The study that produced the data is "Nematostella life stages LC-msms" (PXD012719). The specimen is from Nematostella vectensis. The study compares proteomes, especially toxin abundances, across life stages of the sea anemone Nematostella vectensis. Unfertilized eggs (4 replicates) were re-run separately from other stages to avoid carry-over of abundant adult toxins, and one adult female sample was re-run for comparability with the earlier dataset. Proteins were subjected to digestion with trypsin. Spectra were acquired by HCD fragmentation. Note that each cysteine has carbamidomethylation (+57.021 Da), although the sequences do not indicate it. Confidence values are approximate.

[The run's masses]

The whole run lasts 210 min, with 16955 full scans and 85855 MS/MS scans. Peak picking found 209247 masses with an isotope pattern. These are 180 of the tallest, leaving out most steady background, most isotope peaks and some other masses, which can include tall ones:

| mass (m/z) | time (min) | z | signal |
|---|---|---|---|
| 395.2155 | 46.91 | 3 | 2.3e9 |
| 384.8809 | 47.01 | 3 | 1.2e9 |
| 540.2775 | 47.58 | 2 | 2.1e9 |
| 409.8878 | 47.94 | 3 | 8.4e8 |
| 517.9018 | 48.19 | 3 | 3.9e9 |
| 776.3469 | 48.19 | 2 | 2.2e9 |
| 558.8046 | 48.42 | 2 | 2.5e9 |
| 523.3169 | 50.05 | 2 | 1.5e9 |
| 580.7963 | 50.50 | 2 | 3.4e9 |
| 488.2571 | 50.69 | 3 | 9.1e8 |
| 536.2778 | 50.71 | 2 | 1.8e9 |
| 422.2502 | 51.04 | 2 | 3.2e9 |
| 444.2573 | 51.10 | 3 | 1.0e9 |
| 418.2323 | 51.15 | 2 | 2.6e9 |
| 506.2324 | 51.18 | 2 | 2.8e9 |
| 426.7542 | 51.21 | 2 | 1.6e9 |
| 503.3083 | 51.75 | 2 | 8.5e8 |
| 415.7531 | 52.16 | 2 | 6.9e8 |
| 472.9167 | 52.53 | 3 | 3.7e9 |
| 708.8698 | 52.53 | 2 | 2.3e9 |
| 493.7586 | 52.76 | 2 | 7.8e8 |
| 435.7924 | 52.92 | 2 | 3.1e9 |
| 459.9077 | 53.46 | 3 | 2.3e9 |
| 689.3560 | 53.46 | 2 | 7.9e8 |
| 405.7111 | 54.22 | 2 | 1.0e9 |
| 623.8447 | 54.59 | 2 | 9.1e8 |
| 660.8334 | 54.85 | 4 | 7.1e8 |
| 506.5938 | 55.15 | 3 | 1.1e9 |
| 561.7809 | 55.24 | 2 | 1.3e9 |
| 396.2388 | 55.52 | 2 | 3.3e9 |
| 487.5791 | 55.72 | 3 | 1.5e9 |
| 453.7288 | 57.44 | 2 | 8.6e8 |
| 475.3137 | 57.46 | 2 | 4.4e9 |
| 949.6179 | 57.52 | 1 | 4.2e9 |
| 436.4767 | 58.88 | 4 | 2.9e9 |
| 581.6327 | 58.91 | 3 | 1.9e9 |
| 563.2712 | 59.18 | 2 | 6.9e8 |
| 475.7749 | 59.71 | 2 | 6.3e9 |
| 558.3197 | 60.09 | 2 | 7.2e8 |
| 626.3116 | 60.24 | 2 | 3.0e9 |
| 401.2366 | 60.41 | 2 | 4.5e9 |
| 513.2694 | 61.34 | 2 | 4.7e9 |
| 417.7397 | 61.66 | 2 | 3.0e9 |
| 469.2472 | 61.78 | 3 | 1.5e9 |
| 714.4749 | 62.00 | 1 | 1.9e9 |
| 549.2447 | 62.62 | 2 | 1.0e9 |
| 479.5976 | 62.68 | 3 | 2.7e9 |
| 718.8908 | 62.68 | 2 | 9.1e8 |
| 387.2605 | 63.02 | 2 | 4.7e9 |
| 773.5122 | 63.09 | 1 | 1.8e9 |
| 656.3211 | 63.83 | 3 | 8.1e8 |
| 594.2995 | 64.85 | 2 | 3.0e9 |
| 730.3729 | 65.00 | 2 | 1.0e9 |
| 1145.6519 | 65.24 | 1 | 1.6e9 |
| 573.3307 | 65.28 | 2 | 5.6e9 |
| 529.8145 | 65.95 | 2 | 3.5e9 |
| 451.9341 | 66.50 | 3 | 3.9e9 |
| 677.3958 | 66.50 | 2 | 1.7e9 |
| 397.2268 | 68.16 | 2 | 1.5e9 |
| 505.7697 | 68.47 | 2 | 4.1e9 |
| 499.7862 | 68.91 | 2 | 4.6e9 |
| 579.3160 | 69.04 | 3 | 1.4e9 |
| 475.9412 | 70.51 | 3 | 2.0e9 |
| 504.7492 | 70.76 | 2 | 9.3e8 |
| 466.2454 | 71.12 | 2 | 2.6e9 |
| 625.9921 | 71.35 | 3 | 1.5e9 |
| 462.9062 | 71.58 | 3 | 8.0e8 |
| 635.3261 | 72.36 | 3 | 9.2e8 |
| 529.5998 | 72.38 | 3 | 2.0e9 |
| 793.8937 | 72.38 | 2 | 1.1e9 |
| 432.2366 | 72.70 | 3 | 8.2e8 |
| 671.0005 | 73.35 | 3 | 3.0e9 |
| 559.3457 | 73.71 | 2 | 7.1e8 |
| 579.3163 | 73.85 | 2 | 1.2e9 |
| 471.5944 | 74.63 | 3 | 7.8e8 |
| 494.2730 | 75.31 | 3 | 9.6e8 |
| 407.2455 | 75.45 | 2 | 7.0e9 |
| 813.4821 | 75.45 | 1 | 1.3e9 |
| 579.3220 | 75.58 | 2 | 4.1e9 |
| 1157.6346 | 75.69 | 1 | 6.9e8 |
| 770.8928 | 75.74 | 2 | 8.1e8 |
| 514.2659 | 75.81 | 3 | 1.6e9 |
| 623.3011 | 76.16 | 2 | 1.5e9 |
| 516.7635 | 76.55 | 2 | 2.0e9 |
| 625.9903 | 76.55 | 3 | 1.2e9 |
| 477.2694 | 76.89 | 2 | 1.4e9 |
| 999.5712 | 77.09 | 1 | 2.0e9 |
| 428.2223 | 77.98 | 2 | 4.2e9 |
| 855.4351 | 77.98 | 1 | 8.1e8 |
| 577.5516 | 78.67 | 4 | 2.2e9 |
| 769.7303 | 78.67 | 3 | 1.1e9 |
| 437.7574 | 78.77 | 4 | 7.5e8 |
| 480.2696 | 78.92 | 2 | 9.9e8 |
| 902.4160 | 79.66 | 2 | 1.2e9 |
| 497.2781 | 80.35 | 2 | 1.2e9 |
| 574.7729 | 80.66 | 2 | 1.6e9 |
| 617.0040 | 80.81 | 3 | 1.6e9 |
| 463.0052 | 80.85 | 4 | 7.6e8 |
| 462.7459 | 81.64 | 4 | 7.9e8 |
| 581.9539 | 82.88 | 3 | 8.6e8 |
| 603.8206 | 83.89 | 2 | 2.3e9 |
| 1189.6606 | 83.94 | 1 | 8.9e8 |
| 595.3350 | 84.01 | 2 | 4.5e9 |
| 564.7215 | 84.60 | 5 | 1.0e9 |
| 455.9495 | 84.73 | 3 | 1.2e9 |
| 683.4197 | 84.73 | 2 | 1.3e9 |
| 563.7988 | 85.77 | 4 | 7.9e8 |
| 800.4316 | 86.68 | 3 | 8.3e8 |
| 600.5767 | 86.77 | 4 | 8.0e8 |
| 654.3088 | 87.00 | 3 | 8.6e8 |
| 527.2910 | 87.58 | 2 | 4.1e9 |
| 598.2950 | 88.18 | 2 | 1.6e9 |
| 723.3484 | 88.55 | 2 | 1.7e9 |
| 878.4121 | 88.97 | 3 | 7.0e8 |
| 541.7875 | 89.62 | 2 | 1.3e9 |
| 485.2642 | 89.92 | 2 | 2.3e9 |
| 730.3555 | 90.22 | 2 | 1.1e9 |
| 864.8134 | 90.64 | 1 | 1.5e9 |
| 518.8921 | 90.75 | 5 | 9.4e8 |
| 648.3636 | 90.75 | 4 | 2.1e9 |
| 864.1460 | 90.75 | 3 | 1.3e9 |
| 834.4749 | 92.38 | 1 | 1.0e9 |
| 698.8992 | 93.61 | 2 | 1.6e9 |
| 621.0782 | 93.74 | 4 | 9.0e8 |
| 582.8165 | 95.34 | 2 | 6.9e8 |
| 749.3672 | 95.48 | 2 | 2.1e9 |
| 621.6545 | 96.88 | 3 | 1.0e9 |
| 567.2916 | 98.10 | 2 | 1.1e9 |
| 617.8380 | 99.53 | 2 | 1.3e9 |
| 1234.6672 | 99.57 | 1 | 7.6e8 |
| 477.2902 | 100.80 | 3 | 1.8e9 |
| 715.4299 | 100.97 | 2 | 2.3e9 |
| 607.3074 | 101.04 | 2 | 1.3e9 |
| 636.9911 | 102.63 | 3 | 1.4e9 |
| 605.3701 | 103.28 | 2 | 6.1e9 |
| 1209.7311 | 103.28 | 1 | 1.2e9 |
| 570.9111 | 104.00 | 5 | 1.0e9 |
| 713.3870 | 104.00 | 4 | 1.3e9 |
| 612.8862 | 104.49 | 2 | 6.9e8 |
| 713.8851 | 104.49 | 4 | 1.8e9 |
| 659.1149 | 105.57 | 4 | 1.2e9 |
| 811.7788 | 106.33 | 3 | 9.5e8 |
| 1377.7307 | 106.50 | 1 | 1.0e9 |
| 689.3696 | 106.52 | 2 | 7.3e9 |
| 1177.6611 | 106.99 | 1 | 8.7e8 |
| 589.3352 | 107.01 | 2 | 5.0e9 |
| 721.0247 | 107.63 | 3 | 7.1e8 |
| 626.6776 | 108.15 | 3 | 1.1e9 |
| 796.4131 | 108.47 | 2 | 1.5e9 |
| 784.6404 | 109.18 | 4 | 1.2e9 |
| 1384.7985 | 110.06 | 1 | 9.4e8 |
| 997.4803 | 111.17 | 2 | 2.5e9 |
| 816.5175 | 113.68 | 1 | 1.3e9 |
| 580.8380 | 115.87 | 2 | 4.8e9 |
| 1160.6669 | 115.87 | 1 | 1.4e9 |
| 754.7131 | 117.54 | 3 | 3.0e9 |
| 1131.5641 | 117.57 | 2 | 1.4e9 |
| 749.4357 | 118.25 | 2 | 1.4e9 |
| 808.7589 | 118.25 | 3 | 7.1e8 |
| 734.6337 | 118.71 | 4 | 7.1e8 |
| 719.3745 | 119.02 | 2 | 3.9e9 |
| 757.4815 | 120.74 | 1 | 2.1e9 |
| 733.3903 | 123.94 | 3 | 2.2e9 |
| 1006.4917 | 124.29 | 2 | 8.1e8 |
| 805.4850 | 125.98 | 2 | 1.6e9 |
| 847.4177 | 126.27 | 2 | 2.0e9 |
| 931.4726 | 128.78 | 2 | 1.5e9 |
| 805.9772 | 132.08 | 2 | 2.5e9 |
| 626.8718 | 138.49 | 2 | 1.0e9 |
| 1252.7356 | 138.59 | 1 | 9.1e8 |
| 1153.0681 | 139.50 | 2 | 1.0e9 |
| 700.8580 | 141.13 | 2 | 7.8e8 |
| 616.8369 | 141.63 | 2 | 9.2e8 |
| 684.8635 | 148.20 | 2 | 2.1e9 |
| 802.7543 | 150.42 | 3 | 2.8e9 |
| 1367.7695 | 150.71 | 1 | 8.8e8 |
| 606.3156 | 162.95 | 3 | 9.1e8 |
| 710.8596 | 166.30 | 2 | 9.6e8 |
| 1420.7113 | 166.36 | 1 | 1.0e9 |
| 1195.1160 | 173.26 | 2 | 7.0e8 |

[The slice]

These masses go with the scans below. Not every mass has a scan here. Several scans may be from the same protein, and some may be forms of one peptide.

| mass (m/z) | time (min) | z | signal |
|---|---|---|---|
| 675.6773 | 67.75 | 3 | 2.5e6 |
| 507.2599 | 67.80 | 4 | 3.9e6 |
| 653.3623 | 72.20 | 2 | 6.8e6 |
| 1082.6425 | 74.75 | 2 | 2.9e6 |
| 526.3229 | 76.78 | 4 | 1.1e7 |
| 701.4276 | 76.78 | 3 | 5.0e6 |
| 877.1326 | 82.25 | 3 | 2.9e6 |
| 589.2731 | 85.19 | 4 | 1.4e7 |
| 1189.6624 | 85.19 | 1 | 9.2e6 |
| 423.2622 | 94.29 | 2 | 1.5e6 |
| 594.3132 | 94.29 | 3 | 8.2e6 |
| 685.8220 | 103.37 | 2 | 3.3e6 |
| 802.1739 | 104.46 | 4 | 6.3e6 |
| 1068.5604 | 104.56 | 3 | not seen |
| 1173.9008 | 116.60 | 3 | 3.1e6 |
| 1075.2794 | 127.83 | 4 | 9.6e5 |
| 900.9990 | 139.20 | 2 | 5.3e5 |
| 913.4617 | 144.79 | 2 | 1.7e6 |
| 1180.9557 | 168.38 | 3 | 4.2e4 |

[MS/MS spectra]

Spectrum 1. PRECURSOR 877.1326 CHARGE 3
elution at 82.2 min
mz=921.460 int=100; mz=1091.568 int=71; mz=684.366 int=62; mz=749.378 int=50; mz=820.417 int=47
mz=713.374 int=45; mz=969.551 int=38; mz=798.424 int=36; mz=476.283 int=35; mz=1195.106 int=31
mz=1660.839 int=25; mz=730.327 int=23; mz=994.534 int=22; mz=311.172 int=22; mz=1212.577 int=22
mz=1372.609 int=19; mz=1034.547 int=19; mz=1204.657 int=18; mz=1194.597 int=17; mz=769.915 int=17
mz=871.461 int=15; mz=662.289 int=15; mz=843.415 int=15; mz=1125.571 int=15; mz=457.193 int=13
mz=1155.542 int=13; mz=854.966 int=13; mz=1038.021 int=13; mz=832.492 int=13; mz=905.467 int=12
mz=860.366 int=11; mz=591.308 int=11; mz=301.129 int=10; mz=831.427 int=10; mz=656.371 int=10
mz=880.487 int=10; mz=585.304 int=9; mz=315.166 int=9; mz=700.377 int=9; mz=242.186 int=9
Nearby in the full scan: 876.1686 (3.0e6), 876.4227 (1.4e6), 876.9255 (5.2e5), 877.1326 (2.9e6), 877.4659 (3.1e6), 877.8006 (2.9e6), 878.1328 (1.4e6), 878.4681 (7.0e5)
Best candidate: KITNVIYHPTEELGITASADSTIR
Probability correct: 90%
Competing matches: nothing close
Source protein: Pre-mRNA-processing factor 19 (NEMVEDRAFT_v1g199033, A7RLW2)
Peak labels: 476.283: y4, 591.308: y5, 749.378: y7, 820.417: y8, 921.460: y9, 1034.547: y10, 1091.568: y11, 1204.657: y12, 1660.839: y16, 1194.597: y22++, 242.186: b2, 832.492: b7, 969.551: b8, 713.374: b12++, 769.915: b13++, 798.424: b14++, 854.966: b15++, 871.461: parent-NH3+++, 301.129: internal YH, 315.166: internal TNV, 457.193: internal PTEE, 1195.106: y22++ 13C

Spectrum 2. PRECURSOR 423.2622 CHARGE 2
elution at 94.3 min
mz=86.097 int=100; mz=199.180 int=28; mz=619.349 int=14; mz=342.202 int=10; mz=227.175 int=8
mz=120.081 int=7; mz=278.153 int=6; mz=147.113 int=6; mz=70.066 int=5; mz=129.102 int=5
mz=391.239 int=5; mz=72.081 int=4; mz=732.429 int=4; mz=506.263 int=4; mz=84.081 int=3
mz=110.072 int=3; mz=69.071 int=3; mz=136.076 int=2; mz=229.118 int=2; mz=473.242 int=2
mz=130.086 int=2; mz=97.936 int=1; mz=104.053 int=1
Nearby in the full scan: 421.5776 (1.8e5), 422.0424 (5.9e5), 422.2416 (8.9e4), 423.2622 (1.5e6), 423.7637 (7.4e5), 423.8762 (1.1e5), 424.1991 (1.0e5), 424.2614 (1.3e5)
Best candidate: ILLDLMK
Probability correct: 99%
Competing matches: nothing close
Source protein: Uncharacterized protein (NEMVEDRAFT_v1g240931, A7RV96)
Peak labels: 147.113: y1, 278.153: y2, 391.239: y3, 506.263: y4, 619.349: y5, 732.429: y6, 227.175: b2, 129.102: y1-H2O, 130.086: y1-NH3, 199.180: a2, 229.118: internal LD, 342.202: internal LLD, 473.242: internal LDLM, 84.081: imm. K-NH3, 86.097: imm. L/I, 104.053: imm. M

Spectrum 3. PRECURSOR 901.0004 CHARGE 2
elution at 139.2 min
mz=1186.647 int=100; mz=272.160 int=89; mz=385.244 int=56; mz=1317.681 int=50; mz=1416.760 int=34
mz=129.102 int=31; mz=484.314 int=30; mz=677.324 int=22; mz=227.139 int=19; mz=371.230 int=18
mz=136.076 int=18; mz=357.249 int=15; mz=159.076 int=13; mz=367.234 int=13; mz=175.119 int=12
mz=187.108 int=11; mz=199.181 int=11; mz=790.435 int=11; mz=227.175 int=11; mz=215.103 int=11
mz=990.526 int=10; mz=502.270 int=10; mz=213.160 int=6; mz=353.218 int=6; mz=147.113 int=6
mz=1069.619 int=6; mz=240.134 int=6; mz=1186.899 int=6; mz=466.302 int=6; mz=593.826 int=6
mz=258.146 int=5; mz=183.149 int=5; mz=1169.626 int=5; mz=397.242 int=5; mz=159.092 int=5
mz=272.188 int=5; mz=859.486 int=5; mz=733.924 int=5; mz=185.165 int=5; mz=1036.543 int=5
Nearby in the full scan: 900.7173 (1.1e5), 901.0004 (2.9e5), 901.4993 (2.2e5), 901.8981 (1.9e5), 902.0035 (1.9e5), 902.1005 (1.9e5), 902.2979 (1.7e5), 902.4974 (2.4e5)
Best candidate: SALIVMPVSLITNWEK
Probability correct: 99%
Competing matches: nothing close
Source protein: DNA excision repair protein ERCC-6-like (NEMVEDRAFT_v1g110916, A7SAF5)
Peak labels: 147.113: y1, 677.324: y5, 990.526: y8, 1186.647: y10, 593.826: y10++, 1317.681: y11, 1416.760: y12, 159.076: b2, 272.160: b3, 385.244: b4, 484.314: b5, 129.102: y1-H2O, 258.146: y2-H2O, 1169.626: y10-NH3, 367.234: b4-H2O, 466.302: b5-H2O, 357.249: a4, 185.165: internal IV-CO, 187.108: internal VS, 199.181: internal LI-CO, 213.160: internal IV, 227.175: internal LI, 397.242: internal PVSL, 159.092: imm. W

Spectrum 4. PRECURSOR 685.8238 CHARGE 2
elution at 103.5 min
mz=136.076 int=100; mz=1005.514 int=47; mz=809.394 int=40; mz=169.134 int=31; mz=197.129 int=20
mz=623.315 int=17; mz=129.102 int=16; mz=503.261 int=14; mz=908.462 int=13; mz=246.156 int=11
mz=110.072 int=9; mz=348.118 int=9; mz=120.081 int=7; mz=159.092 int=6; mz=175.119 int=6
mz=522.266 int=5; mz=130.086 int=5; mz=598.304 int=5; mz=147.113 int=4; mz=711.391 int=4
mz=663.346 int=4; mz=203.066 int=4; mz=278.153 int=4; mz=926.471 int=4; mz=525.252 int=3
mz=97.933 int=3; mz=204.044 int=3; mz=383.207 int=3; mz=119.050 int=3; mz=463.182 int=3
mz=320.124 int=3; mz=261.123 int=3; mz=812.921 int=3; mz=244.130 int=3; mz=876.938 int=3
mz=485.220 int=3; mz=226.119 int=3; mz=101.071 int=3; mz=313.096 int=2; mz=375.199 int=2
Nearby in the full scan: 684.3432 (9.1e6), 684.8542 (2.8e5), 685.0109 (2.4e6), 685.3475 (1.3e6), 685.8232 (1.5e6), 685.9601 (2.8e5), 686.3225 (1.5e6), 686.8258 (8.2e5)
Best candidate: DSYPVWTFEAR
Probability correct: 99%
Competing matches: nothing close
Source protein: Wntless (nvwntless, A1IKD8)
Peak labels: 175.119: y1, 246.156: y2, 375.199: y3, 522.266: y4, 623.315: y5, 809.394: y6, 908.462: y7, 1005.514: y8, 503.261: y8++, 203.066: b2, 463.182: b4, 348.118: b3-H2O, 169.134: internal PV-CO, 197.129: internal PV, 261.123: internal YP, 383.207: internal PVW, 120.081: imm. F, 136.076: imm. Y, 159.092: imm. W

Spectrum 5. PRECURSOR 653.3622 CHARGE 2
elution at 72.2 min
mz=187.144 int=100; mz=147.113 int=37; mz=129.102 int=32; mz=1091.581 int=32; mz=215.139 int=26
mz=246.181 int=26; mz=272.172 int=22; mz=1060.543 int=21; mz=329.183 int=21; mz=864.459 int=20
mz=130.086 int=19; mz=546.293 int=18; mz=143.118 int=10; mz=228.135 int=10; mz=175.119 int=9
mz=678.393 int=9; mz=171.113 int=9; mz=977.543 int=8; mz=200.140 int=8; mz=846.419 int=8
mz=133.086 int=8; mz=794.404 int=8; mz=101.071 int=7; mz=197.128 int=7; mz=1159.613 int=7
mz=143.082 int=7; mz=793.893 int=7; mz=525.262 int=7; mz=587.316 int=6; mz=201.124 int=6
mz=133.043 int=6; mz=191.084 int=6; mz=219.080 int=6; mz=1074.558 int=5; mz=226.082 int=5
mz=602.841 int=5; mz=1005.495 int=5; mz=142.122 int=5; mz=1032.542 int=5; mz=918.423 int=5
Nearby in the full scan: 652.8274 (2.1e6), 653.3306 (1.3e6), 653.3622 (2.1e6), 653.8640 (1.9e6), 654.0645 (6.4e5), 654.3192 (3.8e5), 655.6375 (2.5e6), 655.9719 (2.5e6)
Best candidate: TINLADRFEVK
Probability correct: 99%
Competing matches: nothing close
Source protein: Pre-mRNA-processing factor 19 (NEMVEDRAFT_v1g199033, A7RLW2)
Peak labels: 147.113: y1, 246.181: y2, 678.393: y5, 864.459: y7, 977.543: y8, 1091.581: y9, 546.293: y9++, 602.841: y10++, 215.139: b2, 329.183: b3, 1060.543: b9, 1159.613: b10, 129.102: y1-H2O, 130.086: y1-NH3, 1074.558: y9-NH3, 197.128: b2-H2O, 187.144: a2, 1032.542: a9, 200.140: internal IN-CO, 228.135: internal IN

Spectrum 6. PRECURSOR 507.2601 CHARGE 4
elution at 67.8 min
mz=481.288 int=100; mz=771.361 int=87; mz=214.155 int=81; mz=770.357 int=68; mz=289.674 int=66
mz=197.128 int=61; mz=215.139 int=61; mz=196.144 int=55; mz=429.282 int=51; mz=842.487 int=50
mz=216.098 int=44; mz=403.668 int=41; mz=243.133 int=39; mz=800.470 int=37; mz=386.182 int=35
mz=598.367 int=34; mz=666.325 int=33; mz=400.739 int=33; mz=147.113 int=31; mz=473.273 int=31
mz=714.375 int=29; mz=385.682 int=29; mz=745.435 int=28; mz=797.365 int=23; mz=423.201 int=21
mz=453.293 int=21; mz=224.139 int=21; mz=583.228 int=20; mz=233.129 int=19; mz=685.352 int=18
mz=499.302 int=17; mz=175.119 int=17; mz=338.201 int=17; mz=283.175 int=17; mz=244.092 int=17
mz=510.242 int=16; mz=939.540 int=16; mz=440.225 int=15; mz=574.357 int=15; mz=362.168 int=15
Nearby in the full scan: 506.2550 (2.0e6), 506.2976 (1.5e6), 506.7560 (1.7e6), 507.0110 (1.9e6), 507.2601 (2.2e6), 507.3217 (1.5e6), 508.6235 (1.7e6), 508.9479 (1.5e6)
Best candidate: LEIEYDEDQKYGIPGKK at M+1
Probability correct: 60%
Competing matches: nothing close
Source protein: Wntless (nvwntless, A1IKD8), if the peptide is right
Peak labels: 147.113: y1, 429.282: y4, 243.133: b2, 745.435: y7-NH3, 338.201: b3-H2O, 215.139: a2

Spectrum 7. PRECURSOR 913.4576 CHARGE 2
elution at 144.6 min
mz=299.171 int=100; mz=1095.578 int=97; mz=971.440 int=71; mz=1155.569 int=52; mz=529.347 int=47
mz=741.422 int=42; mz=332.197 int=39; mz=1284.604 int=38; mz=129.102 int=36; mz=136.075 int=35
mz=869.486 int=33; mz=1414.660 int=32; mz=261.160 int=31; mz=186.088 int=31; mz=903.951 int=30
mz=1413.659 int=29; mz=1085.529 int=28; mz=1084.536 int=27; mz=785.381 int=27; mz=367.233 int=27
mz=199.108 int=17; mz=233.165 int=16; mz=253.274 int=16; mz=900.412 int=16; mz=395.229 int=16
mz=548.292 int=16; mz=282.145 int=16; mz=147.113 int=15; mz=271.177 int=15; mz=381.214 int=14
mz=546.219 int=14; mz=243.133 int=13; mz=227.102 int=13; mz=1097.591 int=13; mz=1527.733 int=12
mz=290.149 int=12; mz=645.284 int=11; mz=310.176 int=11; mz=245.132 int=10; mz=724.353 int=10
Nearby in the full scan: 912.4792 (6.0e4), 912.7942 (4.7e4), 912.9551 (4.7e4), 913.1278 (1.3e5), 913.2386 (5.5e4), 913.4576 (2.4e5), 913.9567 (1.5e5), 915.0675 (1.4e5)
Best candidate: QGLLEEALADFQEAYK at M+1
Probability correct: 99%
Competing matches: nothing close
Source protein: DNA excision repair protein ERCC-6-like (NEMVEDRAFT_v1g110916, A7SAF5)
Peak labels: 147.113: y1, 310.176: y2, 381.214: y3, 785.381: y6, 900.412: y7, 971.440: y8, 1084.536: y9, 1155.569: y10, 1284.604: y11, 1413.659: y12, 186.088: b2, 299.171: b3, 129.102: y1-H2O, 282.145: b3-NH3, 395.229: b4-NH3, 724.353: b7-NH3, 271.177: a3, 903.951: parent-H2O++, 243.133: internal LE, 136.075: imm. Y, 1414.660: y12 13C

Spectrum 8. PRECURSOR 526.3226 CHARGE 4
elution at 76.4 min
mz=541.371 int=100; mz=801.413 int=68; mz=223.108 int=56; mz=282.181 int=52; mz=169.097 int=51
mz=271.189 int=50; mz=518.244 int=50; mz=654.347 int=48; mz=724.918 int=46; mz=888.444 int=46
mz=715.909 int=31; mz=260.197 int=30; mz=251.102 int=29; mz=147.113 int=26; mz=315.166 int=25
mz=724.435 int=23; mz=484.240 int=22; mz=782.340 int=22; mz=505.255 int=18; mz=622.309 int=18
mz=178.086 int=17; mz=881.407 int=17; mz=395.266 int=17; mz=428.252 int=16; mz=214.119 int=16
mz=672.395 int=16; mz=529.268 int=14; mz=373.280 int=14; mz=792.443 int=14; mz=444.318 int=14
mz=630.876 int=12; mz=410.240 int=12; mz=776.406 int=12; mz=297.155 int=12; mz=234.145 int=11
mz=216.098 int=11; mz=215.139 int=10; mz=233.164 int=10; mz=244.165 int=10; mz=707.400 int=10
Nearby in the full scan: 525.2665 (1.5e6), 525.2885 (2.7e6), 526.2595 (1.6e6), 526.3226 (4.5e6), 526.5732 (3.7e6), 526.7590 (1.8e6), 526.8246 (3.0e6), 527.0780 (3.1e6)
Best candidate: VNTLVKPRPPSATSIPAILK
Probability correct: 99%
Competing matches: nothing close
Source protein: Pre-mRNA-processing factor 19 (NEMVEDRAFT_v1g199033, A7RLW2)
Peak labels: 147.113: y1, 260.197: y2, 373.280: y3, 444.318: y4, 541.371: y5, 271.189: y5++, 724.435: y14++, 214.119: b2, 315.166: b3, 428.252: b4, 630.876: b12++, 724.918: b14++, 297.155: b3-H2O, 410.240: b4-H2O, 672.395: b13-H2O++, 715.909: b14-H2O++, 169.097: internal PA, 215.139: internal TL, 216.098: internal NT, 282.181: internal IPA, 395.266: internal IPAI

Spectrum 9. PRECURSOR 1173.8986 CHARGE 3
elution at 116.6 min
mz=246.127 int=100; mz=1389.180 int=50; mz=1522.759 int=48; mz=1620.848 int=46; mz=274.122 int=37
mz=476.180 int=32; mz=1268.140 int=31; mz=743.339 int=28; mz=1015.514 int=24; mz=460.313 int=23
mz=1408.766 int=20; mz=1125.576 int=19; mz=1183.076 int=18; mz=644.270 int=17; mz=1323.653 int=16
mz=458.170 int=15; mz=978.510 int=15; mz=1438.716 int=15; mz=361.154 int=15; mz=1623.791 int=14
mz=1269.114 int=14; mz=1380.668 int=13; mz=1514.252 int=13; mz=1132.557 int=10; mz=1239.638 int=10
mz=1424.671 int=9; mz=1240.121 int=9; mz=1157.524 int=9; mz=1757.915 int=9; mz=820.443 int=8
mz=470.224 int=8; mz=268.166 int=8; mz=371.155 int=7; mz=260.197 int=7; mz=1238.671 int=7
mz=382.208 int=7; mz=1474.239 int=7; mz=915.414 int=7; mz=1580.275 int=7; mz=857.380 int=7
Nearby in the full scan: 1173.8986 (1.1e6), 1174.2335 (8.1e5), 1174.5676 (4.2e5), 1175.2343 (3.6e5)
Best candidate: CISDPAVNQGLTCAQFHPDGLIFGTGTSDSIIK
Probability correct: 99%
Competing matches: nothing close
Source protein: Pre-mRNA-processing factor 19 (NEMVEDRAFT_v1g199033, A7RLW2)
Peak labels: 260.197: y2, 460.313: y4, 820.443: y8, 978.510: y10, 1125.576: y11, 1238.671: y12, 1408.766: y14, 1620.848: y16, 1757.915: y17, 1132.557: y21++, 1183.076: y22++, 1268.140: y24++, 1389.180: y26++, 1438.716: y27++, 1474.239: y28++, 1522.759: y29++, 1580.275: y30++, 1623.791: y31++, 274.122: b2, 361.154: b3, 476.180: b4, 644.270: b6, 743.339: b7, 857.380: b8, 1323.653: y25-NH3++, 1380.668: y26-NH3++, 1514.252: y29-NH3++, 458.170: b4-H2O, 246.127: a2, 268.166: internal PAV, 371.155: internal SDPA, 382.208: internal PAVN

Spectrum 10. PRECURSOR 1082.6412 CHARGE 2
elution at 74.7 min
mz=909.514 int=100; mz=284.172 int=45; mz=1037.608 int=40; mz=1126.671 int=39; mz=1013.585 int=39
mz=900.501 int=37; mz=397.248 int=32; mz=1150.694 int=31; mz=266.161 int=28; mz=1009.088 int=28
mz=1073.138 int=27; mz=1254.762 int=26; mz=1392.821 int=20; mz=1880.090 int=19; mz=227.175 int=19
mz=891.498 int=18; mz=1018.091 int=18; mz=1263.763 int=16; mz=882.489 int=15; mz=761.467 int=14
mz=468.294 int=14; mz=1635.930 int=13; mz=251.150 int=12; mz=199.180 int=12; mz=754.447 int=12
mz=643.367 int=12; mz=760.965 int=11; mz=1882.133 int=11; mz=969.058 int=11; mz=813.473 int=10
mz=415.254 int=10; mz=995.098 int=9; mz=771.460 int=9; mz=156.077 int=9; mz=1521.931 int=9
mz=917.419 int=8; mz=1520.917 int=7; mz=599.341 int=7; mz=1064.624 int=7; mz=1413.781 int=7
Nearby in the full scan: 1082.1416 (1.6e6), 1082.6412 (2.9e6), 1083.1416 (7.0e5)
Best candidate: ILSTIDKELLKPSASVALHK at M+1
Probability correct: 99%
Competing matches: nothing close
Source protein: 26S proteasome regulatory subunit 6B (NEMVEDRAFT_v1g236753, A7RYL2)
Peak labels: 284.172: y2, 397.248: y3, 468.294: y4, 909.514: y9, 1037.608: y10, 1150.694: y11, 1263.763: y12, 1392.821: y13, 1520.917: y14, 760.965: y14++, 1635.930: y15, 969.058: y18++, 227.175: b2, 415.254: b4, 643.367: b6, 771.460: b7, 900.501: b8, 1013.585: b9, 1126.671: b10, 1254.762: b11, 1880.090: b18, 1009.088: b19++, 266.161: y2-H2O, 891.498: y9-H2O, 882.489: b8-H2O, 199.180: a2, 1073.138: parent-H2O++, 251.150: internal LH, 761.467: y14++ 13C, 1521.931: y14 13C

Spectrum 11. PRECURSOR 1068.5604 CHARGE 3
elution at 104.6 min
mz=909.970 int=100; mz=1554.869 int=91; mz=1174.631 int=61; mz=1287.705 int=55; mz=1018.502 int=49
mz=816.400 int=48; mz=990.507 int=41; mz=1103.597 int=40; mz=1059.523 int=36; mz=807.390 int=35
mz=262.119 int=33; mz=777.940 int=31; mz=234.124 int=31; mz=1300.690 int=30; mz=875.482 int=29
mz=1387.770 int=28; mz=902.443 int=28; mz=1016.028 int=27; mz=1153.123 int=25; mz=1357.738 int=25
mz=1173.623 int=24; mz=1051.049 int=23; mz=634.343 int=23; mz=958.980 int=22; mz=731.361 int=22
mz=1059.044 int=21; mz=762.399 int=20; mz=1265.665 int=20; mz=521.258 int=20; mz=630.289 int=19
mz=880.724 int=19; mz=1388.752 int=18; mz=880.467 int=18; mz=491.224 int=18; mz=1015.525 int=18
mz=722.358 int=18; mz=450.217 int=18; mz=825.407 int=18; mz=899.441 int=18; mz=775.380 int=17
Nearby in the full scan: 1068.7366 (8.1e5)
Best candidate: NFTQIASHPGLHSASTPGILALDLQLADTSK
Probability correct: 99%
Competing matches: nothing close
Source protein: Pre-mRNA-processing factor 19 (NEMVEDRAFT_v1g199033, A7RLW2)
Peak labels: 450.217: y4, 521.258: y5, 634.343: y6, 762.399: y7, 875.482: y8, 990.507: y9, 1103.597: y10, 1174.631: y11, 1287.705: y12, 1554.869: y15, 777.940: y15++, 1153.123: y23++, 1300.690: y26++, 262.119: b2, 491.224: b4, 899.441: b8, 731.361: b14++, 825.407: b16++, 902.443: b18++, 958.980: b19++, 1015.525: b20++, 1051.049: b21++, 722.358: b14-H2O++, 816.400: b16-H2O++, 234.124: a2, 1016.028: b20++ 13C

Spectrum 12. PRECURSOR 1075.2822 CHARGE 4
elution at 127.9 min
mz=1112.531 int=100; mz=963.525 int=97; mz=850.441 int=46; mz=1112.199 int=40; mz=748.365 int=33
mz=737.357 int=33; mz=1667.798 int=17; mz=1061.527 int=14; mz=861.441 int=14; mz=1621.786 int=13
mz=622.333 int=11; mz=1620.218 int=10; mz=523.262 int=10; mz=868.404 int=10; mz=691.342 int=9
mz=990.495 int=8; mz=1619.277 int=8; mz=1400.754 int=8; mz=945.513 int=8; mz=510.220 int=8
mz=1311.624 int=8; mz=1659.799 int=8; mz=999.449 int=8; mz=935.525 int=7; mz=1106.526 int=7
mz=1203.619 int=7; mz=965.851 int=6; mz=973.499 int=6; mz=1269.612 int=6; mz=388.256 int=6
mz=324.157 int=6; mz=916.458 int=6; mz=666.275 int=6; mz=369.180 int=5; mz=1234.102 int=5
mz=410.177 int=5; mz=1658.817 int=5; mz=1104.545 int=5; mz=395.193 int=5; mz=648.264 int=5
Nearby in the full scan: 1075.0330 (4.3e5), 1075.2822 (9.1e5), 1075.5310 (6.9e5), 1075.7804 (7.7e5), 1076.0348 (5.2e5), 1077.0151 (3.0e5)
Best candidate: HSNALVDILPPEADSSIAMLTNEEKPNVSYAEIGGMDIQK at M+1
Probability correct: 90%
Competing matches: nothing close
Source protein: 26S proteasome regulatory subunit 6B (NEMVEDRAFT_v1g236753, A7RYL2)
Peak labels: 388.256: y3, 691.342: y6, 748.365: y7, 861.441: y8, 990.495: y9, 1061.527: y10, 1311.624: y12, 1621.786: y15, 1234.102: y22++, 1269.612: y23++, 1619.277: y30++, 1667.798: y31++, 1112.199: y31+++, 410.177: b4, 523.262: b5, 622.333: b6, 737.357: b7, 369.180: b7++, 850.441: b8, 963.525: b9, 945.513: b9-H2O, 935.525: a9, 324.157: internal PPE, 395.193: internal PPEA, 510.220: internal PPEAD, 1112.531: y31+++ 13C

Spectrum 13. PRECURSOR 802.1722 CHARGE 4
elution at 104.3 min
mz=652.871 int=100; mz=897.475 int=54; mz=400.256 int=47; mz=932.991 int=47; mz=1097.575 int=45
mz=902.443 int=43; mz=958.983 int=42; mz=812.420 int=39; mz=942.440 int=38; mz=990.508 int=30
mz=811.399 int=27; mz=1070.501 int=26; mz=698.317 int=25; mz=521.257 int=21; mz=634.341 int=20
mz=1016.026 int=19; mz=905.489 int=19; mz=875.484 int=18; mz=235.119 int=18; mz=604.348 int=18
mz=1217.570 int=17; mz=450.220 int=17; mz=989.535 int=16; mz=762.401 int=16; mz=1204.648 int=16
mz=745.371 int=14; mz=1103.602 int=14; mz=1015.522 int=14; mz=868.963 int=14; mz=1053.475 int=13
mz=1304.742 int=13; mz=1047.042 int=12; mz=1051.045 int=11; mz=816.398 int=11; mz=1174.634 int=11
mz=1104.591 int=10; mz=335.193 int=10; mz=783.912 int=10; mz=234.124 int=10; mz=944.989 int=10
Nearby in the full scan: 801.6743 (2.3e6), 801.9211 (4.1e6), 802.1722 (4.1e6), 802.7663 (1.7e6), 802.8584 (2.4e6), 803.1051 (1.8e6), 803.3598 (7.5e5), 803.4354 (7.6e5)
Best candidate: NFTQIASHPGLHSASTPGILALDLQLADTSK at M+2
Probability correct: 90%
Competing matches: nothing close
Source protein: Pre-mRNA-processing factor 19 (NEMVEDRAFT_v1g199033, A7RLW2)
Peak labels: 335.193: y3, 450.220: y4, 521.257: y5, 634.341: y6, 762.401: y7, 875.484: y8, 990.508: y9, 1103.602: y10, 1174.634: y11, 1104.591: y22++, 902.443: b18++, 958.983: b19++, 1015.522: b20++, 1051.045: b21++, 745.371: y7-NH3, 816.398: b16-H2O++, 234.124: a2, 1016.026: b20++ 13C

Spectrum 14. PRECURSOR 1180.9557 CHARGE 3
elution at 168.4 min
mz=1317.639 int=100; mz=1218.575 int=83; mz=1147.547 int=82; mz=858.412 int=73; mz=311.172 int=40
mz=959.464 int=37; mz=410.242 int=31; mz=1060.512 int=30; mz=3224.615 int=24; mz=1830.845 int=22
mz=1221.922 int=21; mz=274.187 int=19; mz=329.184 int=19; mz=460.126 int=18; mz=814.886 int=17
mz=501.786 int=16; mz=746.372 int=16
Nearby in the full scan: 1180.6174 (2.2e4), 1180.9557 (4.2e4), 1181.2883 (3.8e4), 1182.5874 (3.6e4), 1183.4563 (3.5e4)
Best candidate: IQSVPLVIGQFLEAVDQNTGIVASTTGSNYYVR at M+1
Probability correct: 85%
Competing matches: nothing close
Source protein: 26S proteasome regulatory subunit 6B (NEMVEDRAFT_v1g236753, A7RYL2)
Peak labels: 274.187: y2, 858.412: y7, 959.464: y8, 1060.512: y9, 1147.547: y10, 1218.575: y11, 1317.639: y12, 329.184: b3, 311.172: b3-H2O, 410.242: b4-H2O

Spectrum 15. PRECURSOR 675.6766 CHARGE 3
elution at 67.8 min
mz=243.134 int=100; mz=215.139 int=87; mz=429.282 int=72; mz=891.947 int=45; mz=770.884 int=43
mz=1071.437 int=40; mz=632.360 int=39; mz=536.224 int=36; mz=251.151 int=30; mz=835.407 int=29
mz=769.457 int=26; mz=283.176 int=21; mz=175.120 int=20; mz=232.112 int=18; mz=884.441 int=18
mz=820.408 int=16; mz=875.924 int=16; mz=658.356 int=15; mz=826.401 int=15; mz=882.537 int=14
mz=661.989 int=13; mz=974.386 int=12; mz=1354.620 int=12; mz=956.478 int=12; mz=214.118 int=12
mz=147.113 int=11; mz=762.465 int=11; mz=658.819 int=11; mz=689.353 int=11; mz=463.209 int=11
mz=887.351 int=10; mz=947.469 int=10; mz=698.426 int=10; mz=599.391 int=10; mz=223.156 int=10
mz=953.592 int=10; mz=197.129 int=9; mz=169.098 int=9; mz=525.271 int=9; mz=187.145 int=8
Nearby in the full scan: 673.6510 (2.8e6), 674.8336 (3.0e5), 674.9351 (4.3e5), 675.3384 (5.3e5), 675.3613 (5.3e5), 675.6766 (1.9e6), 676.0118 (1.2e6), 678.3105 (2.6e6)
Best candidate: LEIEYDEDQKYGIPGKK
Probability correct: 99%
Competing matches: nothing close
Source protein: Wntless (nvwntless, A1IKD8)
Peak labels: 147.113: y1, 429.282: y4, 599.391: y6, 762.465: y7, 689.353: y12++, 770.884: y13++, 835.407: y14++, 891.947: y15++, 956.478: y16++, 243.134: b2, 875.924: b15++, 826.401: y14-H2O++, 947.469: y16-H2O++, 215.139: a2, 283.176: internal PGK

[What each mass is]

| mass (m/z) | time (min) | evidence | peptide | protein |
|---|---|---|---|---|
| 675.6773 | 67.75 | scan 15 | LEIEYDEDQKYGIPGKK | nvwntless |
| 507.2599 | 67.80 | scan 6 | LEIEYDEDQKYGIPGKK at M+1 (uncertain) | nvwntless, if the peptide is right |
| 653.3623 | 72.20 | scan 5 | TINLADRFEVK | Pre-mRNA-processing factor 19 (A7RLW2) |
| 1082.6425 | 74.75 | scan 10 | ILSTIDKELLKPSASVALHK at M+1 | 26S proteasome regulatory subunit 6B (A7RYL2) |
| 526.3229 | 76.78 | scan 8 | VNTLVKPRPPSATSIPAILK | Pre-mRNA-processing factor 19 (A7RLW2) |
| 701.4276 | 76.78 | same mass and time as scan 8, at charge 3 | VNTLVKPRPPSATSIPAILK | Pre-mRNA-processing factor 19 (A7RLW2) |
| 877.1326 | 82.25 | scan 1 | KITNVIYHPTEELGITASADSTIR | Pre-mRNA-processing factor 19 (A7RLW2) |
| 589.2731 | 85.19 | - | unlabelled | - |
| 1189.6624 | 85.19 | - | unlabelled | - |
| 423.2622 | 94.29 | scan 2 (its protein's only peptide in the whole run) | ILLDLMK | Uncharacterized protein (A7RV96) (rests on one peptide) |
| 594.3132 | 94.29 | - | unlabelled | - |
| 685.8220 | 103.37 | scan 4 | DSYPVWTFEAR | nvwntless |
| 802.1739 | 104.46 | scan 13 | NFTQIASHPGLHSASTPGILALDLQLADTSK at M+2 | Pre-mRNA-processing factor 19 (A7RLW2) |
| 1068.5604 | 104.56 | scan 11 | NFTQIASHPGLHSASTPGILALDLQLADTSK | Pre-mRNA-processing factor 19 (A7RLW2) |
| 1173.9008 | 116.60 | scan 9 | CISDPAVNQGLTCAQFHPDGLIFGTGTSDSIIK | Pre-mRNA-processing factor 19 (A7RLW2) |
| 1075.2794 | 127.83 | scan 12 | HSNALVDILPPEADSSIAMLTNEEKPNVSYAEIGGMDIQK at M+1 | 26S proteasome regulatory subunit 6B (A7RYL2) |
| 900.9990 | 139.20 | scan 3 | SALIVMPVSLITNWEK | DNA excision repair protein ERCC-6-like (A7SAF5) |
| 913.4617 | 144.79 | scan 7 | QGLLEEALADFQEAYK at M+1 | DNA excision repair protein ERCC-6-like (A7SAF5) |
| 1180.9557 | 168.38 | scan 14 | IQSVPLVIGQFLEAVDQNTGIVASTTGSNYYVR at M+1 | 26S proteasome regulatory subunit 6B (A7RYL2) |

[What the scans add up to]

- Scans 1, 5, 8, 9, 11 and 13: 5 peptides of Pre-mRNA-processing factor 19 (NEMVEDRAFT_v1g199033, A7RLW2). These scans cover residues 57-76, 209-239, 269-292, 347-379 and 433-443 of its 508 residues.
- Scans 3 and 7: 2 peptides of DNA excision repair protein ERCC-6-like (NEMVEDRAFT_v1g110916, A7SAF5). These scans cover residues 22-37 and 137-152 of its 560 residues.
- Scans 4 and 15: 2 peptides of Wntless (nvwntless, A1IKD8). These scans cover residues 25-52 of its 437 residues. Scan 6 may belong here too.
- Scans 10, 12 and 14: 3 peptides of 26S proteasome regulatory subunit 6B (NEMVEDRAFT_v1g236753, A7RYL2). These scans cover residues 81-173 of its 417 residues.